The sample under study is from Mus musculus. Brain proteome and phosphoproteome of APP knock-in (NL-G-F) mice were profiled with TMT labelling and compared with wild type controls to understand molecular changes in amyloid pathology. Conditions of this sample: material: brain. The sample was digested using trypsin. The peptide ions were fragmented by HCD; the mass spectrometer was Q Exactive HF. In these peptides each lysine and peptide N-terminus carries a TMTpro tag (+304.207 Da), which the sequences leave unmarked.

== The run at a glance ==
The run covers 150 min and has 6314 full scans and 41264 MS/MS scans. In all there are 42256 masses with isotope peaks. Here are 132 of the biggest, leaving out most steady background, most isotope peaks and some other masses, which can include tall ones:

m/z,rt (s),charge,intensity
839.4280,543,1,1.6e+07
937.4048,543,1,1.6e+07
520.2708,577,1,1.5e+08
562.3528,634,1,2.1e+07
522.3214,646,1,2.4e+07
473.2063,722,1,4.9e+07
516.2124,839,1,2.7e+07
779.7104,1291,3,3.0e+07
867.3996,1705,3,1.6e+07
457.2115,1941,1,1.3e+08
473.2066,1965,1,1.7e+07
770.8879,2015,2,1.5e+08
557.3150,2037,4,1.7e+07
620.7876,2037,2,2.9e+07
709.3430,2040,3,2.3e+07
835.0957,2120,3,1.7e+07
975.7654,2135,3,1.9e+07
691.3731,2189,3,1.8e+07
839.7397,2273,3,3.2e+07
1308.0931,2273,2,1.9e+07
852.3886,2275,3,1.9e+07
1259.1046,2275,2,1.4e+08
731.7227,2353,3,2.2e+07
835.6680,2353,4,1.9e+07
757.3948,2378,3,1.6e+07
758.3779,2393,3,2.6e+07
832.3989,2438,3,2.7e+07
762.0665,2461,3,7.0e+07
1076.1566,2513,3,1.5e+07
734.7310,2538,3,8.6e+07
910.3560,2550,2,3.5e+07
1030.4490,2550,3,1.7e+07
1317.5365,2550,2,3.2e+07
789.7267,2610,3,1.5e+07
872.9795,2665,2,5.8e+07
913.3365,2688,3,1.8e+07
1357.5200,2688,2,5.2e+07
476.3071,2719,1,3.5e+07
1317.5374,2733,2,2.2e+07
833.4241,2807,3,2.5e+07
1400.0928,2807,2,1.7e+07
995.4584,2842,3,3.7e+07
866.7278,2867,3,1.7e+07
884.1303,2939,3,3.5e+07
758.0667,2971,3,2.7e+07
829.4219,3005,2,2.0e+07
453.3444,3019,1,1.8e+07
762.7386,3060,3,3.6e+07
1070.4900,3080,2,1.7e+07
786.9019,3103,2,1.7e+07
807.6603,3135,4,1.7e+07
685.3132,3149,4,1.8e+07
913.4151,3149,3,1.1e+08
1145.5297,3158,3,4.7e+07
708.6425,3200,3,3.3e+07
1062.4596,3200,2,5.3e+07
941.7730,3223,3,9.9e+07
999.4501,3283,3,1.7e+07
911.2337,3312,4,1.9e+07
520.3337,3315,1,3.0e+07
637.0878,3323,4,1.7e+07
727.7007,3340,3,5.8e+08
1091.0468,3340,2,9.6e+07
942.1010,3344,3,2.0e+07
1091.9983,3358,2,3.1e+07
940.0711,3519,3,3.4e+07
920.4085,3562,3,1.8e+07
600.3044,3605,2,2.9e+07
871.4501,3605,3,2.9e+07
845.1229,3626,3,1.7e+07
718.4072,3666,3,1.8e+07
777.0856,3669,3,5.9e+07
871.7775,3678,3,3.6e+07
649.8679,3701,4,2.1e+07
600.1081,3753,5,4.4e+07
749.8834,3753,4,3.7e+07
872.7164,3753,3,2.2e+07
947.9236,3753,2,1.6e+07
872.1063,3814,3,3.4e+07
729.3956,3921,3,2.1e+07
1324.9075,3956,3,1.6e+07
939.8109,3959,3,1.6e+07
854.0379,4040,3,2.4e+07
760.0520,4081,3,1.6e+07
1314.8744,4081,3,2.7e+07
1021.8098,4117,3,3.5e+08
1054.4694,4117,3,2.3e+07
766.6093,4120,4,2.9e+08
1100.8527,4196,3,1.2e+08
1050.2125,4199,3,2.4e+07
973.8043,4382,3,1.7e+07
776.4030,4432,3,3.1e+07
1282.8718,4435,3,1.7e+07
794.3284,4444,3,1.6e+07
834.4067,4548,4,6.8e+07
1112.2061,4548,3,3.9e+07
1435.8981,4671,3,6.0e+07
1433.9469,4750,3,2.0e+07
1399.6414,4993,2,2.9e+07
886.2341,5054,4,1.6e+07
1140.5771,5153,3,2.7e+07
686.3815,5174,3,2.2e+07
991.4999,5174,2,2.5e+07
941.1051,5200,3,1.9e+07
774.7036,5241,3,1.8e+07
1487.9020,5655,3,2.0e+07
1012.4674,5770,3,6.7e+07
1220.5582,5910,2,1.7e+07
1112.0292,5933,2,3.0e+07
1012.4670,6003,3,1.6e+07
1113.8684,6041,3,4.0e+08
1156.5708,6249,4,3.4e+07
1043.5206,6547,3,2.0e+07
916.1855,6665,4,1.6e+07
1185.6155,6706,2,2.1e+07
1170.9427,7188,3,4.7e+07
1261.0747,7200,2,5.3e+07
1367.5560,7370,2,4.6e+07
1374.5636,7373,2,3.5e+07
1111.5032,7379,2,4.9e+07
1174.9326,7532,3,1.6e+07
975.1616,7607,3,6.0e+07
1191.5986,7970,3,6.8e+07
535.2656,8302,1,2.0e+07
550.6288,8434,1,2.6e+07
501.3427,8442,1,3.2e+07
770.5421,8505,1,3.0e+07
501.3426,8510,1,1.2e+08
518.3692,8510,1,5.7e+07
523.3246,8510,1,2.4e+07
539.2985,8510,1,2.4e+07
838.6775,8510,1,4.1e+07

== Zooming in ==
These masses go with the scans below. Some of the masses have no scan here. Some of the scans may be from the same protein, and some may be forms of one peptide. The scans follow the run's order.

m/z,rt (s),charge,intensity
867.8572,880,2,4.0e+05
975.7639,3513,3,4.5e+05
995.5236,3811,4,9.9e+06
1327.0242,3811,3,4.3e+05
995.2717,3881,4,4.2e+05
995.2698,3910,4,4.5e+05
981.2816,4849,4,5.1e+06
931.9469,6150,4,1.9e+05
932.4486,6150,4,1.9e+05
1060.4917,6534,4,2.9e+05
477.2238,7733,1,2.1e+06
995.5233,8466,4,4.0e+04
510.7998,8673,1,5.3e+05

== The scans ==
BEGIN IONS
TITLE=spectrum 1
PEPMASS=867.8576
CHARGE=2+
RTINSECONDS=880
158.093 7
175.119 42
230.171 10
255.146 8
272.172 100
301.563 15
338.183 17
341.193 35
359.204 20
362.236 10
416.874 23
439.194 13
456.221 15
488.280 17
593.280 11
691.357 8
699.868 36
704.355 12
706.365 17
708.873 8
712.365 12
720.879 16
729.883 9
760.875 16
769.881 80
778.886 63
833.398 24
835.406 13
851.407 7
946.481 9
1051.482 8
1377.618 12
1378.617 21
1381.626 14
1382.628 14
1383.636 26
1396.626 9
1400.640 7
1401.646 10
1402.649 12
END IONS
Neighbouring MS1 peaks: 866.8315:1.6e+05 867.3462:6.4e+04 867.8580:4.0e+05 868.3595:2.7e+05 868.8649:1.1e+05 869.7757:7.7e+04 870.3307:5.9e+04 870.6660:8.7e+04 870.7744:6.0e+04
Sequence: GGS[Phospho]SEELHDS[Phospho]PR
Reliability: 0.98
Protein: Hepatoma-derived growth factor-related protein 2 (Hdgfl2, Q3UMU9)
Fragment matches: 175.119 is y1 | 272.172 is y2 | 362.236 is b1 | 158.093 is y1-NH3 | 255.146 is y2-NH3 | 341.193 is y3-H3PO4 | 456.221 is y4-H3PO4 | 593.280 is y5-H3PO4 | 706.365 is y6-H3PO4 | 835.406 is y7-H3PO4 | 1051.482 is y9-H3PO4 | 488.280 is b3-H3PO4 | 704.355 is b5-H3PO4 | 833.398 is b6-H3PO4 | 946.481 is b7-H3PO4

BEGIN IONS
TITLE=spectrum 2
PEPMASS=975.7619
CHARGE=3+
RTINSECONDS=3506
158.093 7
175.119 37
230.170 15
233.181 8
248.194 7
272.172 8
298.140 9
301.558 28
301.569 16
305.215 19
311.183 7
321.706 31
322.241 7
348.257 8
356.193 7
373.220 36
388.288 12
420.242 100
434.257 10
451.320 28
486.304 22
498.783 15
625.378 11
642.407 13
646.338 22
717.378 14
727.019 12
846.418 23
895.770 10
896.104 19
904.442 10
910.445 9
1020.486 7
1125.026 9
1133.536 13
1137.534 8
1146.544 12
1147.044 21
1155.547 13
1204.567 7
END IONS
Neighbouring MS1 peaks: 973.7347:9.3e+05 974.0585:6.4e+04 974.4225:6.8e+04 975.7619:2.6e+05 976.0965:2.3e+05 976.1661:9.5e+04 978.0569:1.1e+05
Sequence: DPEAETQEETTS[Phospho]EGS[Phospho]IDRIPTR
Reliability: 0.35
Other contenders: DPEAETQEET[Phospho]TSEGS[Phospho]IDRIPTR, 0.25; DPEAETQEETT[Phospho]SEGS[Phospho]IDRIPTR, 0.20
These differ only in where the modification sits.
Protein: Solute carrier family 45 member 4 (Slc45a4, Q0P5V9), if the peptide is right
Fragment matches, assuming the first: 175.119 is y1 | 373.220 is y3 | 486.304 is y4 | 642.407 is y5 | 321.706 is y5++ | 420.242 is b1 | 646.338 is b3 | 717.378 is b4 | 846.418 is b5 | 1204.567 is b8 | 158.093 is y1-NH3 | 356.193 is y3-NH3 | 625.378 is y5-NH3 | 1020.486 is y8-NH3 | 498.783 is y9-H3PO4++ | 298.140 is PEA internal | 305.215 is whole tag

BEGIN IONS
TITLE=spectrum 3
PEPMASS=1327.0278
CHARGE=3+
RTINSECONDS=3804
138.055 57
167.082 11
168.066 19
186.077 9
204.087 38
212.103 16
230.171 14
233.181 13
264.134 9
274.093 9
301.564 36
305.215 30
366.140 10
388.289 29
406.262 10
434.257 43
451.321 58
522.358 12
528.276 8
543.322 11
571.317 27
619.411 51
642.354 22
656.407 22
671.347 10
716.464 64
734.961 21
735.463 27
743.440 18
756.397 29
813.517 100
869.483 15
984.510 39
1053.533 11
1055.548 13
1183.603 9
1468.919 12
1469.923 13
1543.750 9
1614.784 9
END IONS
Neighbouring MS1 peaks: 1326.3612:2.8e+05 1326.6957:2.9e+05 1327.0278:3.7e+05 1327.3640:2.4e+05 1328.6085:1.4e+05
Sequence: EHANIDAQSGSQAPNPSTTISPGKS[Phospho]PPPAK as its M+2 isotope
Reliability: 0.85
Protein: NAD-dependent protein deacetylase sirtuin-2 (Sirt2, Q8VDQ8)
Fragment matches: 451.321 is y1 | 522.358 is y2 | 619.411 is y3 | 716.464 is y4 | 813.517 is y5 | 434.257 is b1 | 571.317 is b2 | 642.354 is b3 | 756.397 is b4 | 869.483 is b5 | 984.510 is b6 | 1055.548 is b7 | 528.276 is b7++ | 1183.603 is b8 | 1468.919 is y9-H3PO4 | 734.961 is y9-H3PO4++ | 406.262 is a1 | 543.322 is a2 | 212.103 is PN internal | 305.215 is whole tag | 735.463 is y9-H3PO4++ iso1 | 1469.923 is y9-H3PO4 iso1

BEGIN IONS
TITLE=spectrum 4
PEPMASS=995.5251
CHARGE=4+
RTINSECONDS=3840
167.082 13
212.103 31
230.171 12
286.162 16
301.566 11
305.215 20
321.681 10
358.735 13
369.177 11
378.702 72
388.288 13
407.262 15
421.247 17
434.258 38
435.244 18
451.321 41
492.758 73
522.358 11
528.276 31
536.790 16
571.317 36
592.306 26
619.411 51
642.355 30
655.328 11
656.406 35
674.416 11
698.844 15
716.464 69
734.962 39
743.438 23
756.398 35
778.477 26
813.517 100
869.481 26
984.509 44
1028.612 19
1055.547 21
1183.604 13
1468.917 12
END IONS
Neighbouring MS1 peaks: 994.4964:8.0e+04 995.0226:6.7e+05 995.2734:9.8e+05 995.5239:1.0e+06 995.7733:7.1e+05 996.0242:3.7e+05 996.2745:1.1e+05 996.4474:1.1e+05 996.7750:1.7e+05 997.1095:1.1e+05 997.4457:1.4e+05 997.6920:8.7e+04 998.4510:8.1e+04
Sequence: EHANIDAQSGSQAPNPSTTISPGKS[Phospho]PPPAK as its M+2 isotope
Reliability: 0.95
Protein: NAD-dependent protein deacetylase sirtuin-2 (Sirt2, Q8VDQ8)
Fragment matches: 451.321 is y1 | 522.358 is y2 | 619.411 is y3 | 716.464 is y4 | 358.735 is y4++ | 813.517 is y5 | 407.262 is y5++ | 434.258 is b1 | 571.317 is b2 | 286.162 is b2++ | 642.355 is b3 | 321.681 is b3++ | 756.398 is b4 | 378.702 is b4++ | 869.481 is b5 | 435.244 is b5++ | 984.509 is b6 | 492.758 is b6++ | 1055.547 is b7 | 528.276 is b7++ | 1183.604 is b8 | 592.306 is b8++ | 1468.917 is y9-H3PO4 | 734.962 is y9-H3PO4++ | 778.477 is y10-H3PO4++ | 655.328 is b10-H2O++ | 698.844 is b11-H2O++ | 212.103 is PN internal | 674.416 is SPGK internal | 305.215 is whole tag

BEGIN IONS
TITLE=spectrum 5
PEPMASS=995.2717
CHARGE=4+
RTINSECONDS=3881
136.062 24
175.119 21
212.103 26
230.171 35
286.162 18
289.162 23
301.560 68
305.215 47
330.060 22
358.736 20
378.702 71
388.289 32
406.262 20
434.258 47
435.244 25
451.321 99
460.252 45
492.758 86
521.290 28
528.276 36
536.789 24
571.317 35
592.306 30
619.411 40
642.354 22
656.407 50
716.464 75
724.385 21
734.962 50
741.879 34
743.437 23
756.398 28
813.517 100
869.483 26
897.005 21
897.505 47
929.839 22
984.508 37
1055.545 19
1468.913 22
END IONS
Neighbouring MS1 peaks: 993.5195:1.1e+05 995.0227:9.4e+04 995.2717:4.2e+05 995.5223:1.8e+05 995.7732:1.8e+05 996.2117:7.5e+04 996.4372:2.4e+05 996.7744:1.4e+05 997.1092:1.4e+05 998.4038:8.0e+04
Sequence: EHANIDAQSGSQAPNPSTTISPGKS[Phospho]PPPAK as its M+1 isotope
Reliability: 0.90
Protein: NAD-dependent protein deacetylase sirtuin-2 (Sirt2, Q8VDQ8)
Fragment matches: 451.321 is y1 | 619.411 is y3 | 716.464 is y4 | 358.736 is y4++ | 813.517 is y5 | 434.258 is b1 | 571.317 is b2 | 286.162 is b2++ | 642.354 is b3 | 756.398 is b4 | 378.702 is b4++ | 869.483 is b5 | 435.244 is b5++ | 984.508 is b6 | 492.758 is b6++ | 1055.545 is b7 | 528.276 is b7++ | 592.306 is b8++ | 1468.913 is y9-H3PO4 | 734.962 is y9-H3PO4++ | 406.262 is a1 | 212.103 is PN internal | 305.215 is whole tag

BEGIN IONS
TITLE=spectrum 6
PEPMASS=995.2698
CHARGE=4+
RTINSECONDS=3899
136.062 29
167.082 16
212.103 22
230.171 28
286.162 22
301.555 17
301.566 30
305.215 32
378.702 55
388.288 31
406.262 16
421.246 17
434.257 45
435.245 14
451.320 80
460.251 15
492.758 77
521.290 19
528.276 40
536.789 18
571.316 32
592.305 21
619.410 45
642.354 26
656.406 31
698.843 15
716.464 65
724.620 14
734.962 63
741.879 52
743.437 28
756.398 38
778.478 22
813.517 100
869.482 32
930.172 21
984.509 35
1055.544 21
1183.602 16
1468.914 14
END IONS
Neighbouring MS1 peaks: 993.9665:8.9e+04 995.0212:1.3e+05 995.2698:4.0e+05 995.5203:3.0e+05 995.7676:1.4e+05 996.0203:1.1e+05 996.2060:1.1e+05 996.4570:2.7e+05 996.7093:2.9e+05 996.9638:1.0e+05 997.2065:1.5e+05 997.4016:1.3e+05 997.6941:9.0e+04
Sequence: EHANIDAQSGSQAPNPSTTISPGKS[Phospho]PPPAK as its M+1 isotope
Reliability: 0.90
Protein: NAD-dependent protein deacetylase sirtuin-2 (Sirt2, Q8VDQ8)
Fragment matches: 451.320 is y1 | 619.410 is y3 | 716.464 is y4 | 813.517 is y5 | 434.257 is b1 | 571.316 is b2 | 286.162 is b2++ | 642.354 is b3 | 756.398 is b4 | 378.702 is b4++ | 869.482 is b5 | 435.245 is b5++ | 984.509 is b6 | 492.758 is b6++ | 1055.544 is b7 | 528.276 is b7++ | 1183.602 is b8 | 592.305 is b8++ | 1468.914 is y9-H3PO4 | 734.962 is y9-H3PO4++ | 778.478 is y10-H3PO4++ | 698.843 is b11-H2O++ | 406.262 is a1 | 212.103 is PN internal | 305.215 is whole tag

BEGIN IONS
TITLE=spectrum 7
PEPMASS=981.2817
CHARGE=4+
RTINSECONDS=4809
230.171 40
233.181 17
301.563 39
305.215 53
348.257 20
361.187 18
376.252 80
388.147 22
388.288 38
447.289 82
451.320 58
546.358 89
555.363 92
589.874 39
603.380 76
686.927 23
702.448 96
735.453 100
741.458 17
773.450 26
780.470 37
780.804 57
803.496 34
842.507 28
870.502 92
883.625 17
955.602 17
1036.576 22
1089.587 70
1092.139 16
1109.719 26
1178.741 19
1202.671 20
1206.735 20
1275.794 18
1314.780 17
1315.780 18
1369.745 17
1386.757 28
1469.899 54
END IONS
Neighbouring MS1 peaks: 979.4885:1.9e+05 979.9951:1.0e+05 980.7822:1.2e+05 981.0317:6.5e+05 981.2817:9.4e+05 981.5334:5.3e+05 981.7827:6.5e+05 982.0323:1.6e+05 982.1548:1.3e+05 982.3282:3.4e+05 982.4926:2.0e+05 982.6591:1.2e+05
Sequence: AAVGVTGNDITT[Phospho]PPNKEPPPS[Phospho]PEKK as its M+1 isotope
Reliability: 0.80
Other contenders: AAVGVTGNDIT[Phospho]TPPNKEPPPS[Phospho]PEKK as its M+1 isotope, 0.15
These differ only in where the modification sits.
Protein: Microtubule-associated protein 4 (Map4, P27546)
Fragment matches, assuming the first: 451.320 is y1 | 883.625 is y2 | 1109.719 is y4 | 555.363 is y4++ | 376.252 is b1 | 447.289 is b2 | 546.358 is b3 | 603.380 is b4 | 702.448 is b5 | 803.496 is b6 | 1089.587 is b9 | 1202.671 is b10 | 1178.741 is y5-H3PO4 | 589.874 is y5-H3PO4++ | 1275.794 is y6-H3PO4 | 686.927 is y7-H3PO4++ | 1469.899 is y8-H3PO4 | 735.453 is y8-H3PO4++ | 842.507 is b7-H2O | 1386.757 is b12-H3PO4 | 348.257 is a1 | 388.147 is TGND internal | 741.458 is PPNK internal | 773.450 is PNKE internal | 870.502 is PPNKE internal | 305.215 is whole tag

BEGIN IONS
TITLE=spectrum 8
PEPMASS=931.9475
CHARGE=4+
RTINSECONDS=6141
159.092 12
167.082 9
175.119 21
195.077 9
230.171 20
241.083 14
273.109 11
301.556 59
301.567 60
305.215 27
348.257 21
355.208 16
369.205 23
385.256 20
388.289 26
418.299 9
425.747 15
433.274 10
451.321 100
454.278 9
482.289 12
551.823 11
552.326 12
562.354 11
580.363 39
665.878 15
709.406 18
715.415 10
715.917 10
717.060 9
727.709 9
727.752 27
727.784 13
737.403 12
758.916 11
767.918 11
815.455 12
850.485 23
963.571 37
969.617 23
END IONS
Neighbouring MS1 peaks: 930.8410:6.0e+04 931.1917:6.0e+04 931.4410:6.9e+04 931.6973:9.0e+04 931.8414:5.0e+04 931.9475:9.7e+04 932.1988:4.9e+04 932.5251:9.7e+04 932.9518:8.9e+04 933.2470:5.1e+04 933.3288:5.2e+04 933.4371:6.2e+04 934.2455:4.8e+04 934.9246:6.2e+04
Sequence: THGHLIPTGTQS[Phospho]LWVGNSDEDEEQEEK
Reliability: 0.30
Other contenders: THGHLIPTGT[Phospho]QSLWVGNSDEDEEQEEK, 0.30; THGHLIPT[Phospho]GTQSLWVGNSDEDEEQEEK, 0.25
These differ only in where the modification sits.
Protein: Ankyrin repeat domain-containing protein 49 (Ankrd49, Q8VE42)
Fragment matches, assuming the first: 451.321 is y1 | 580.363 is y2 | 709.406 is y3 | 355.208 is y3++ | 737.403 is b4 | 369.205 is b4++ | 850.485 is b5 | 425.747 is b5++ | 963.571 is b6 | 482.289 is b6++ | 562.354 is y2-H2O | 758.916 is b12-H3PO4++ | 815.455 is b13-H3PO4++ | 159.092 is immonium W | 305.215 is whole tag

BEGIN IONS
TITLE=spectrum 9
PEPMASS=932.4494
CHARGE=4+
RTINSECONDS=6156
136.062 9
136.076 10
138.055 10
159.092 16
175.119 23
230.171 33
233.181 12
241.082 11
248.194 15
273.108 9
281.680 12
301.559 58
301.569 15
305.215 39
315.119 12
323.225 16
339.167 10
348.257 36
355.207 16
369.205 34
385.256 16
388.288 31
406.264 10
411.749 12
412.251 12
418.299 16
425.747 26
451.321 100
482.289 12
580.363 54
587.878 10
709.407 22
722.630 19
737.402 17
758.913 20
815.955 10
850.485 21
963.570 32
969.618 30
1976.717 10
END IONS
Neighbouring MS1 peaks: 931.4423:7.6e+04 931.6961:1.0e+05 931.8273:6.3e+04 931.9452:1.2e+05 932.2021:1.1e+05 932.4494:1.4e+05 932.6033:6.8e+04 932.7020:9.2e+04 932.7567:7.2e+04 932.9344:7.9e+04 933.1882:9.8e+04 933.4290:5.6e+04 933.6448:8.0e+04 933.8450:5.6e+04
Sequence: THGHLIPTGTQS[Phospho]LWVGNSDEDEEQEEK as its M+2 isotope
Reliability: 0.40
Other contenders: THGHLIPT[Phospho]GTQSLWVGNSDEDEEQEEK as its M+2 isotope, 0.25; THGHLIPTGT[Phospho]QSLWVGNSDEDEEQEEK as its M+2 isotope, 0.25
These differ only in where the modification sits.
Protein: Ankyrin repeat domain-containing protein 49 (Ankrd49, Q8VE42)
Fragment matches, assuming the first: 451.321 is y1 | 580.363 is y2 | 709.407 is y3 | 355.207 is y3++ | 406.264 is b1 | 737.402 is b4 | 369.205 is b4++ | 850.485 is b5 | 425.747 is b5++ | 963.570 is b6 | 482.289 is b6++ | 281.680 is y2-H2O++ | 758.913 is b12-H3PO4++ | 159.092 is immonium W | 305.215 is whole tag

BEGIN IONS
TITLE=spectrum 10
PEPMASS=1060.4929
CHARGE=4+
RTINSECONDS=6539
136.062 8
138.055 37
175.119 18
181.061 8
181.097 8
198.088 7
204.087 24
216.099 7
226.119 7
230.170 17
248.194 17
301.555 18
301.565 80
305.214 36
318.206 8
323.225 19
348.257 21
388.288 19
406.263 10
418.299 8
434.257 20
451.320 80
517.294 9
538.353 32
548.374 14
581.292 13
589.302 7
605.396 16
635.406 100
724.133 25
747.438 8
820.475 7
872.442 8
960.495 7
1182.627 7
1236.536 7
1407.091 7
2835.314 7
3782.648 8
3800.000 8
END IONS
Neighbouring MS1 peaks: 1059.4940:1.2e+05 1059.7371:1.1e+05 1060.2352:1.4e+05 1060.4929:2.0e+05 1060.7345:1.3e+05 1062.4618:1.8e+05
Sequence: no reliable match

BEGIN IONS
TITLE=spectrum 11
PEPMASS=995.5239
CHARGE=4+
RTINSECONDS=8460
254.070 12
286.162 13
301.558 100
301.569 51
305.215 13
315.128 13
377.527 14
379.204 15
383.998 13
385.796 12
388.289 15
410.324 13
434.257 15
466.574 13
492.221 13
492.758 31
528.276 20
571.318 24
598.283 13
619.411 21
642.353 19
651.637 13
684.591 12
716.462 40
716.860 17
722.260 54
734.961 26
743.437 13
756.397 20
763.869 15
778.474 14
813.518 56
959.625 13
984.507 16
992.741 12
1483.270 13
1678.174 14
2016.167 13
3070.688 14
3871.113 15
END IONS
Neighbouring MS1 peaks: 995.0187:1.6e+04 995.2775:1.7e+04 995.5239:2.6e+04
Sequence: EHANIDAQSGSQAPNPSTTISPGKS[Phospho]PPPAK as its M+2 isotope
Reliability: 0.85
Protein: NAD-dependent protein deacetylase sirtuin-2 (Sirt2, Q8VDQ8)
Fragment matches: 619.411 is y3 | 716.462 is y4 | 813.518 is y5 | 434.257 is b1 | 571.318 is b2 | 286.162 is b2++ | 642.353 is b3 | 756.397 is b4 | 984.507 is b6 | 492.758 is b6++ | 528.276 is b7++ | 734.961 is y9-H3PO4++ | 778.474 is y10-H3PO4++ | 315.128 is DAQ internal | 598.283 is PNPSTT internal | 305.215 is whole tag

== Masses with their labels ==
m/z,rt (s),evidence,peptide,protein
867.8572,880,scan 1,GGS[Phospho]SEELHDS[Phospho]PR,Hdgfl2
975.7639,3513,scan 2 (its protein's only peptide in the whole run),DPEAETQEETTS[Phospho]EGS[Phospho]IDRIPTR (only a guess),"Slc45a4, if the peptide is right (rests on one peptide)"
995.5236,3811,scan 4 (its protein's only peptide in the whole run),EHANIDAQSGSQAPNPSTTISPGKS[Phospho]PPPAK as its M+2 isotope,Sirt2 (rests on one peptide)
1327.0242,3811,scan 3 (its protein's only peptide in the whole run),EHANIDAQSGSQAPNPSTTISPGKS[Phospho]PPPAK as its M+2 isotope,Sirt2 (rests on one peptide)
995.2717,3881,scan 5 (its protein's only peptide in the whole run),EHANIDAQSGSQAPNPSTTISPGKS[Phospho]PPPAK as its M+1 isotope,Sirt2 (rests on one peptide)
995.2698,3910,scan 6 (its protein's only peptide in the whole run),EHANIDAQSGSQAPNPSTTISPGKS[Phospho]PPPAK as its M+1 isotope,Sirt2 (rests on one peptide)
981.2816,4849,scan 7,AAVGVTGNDITT[Phospho]PPNKEPPPS[Phospho]PEKK as its M+1 isotope (site uncertain),Map4
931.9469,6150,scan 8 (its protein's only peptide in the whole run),THGHLIPTGTQS[Phospho]LWVGNSDEDEEQEEK (site uncertain),Ankrd49 (rests on one peptide)
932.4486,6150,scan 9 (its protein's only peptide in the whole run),THGHLIPTGTQS[Phospho]LWVGNSDEDEEQEEK as its M+2 isotope (site uncertain),Ankrd49 (rests on one peptide)
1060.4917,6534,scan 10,unlabelled,-
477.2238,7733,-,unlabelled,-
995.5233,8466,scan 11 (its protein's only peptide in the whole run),EHANIDAQSGSQAPNPSTTISPGKS[Phospho]PPPAK as its M+2 isotope,Sirt2 (rests on one peptide)
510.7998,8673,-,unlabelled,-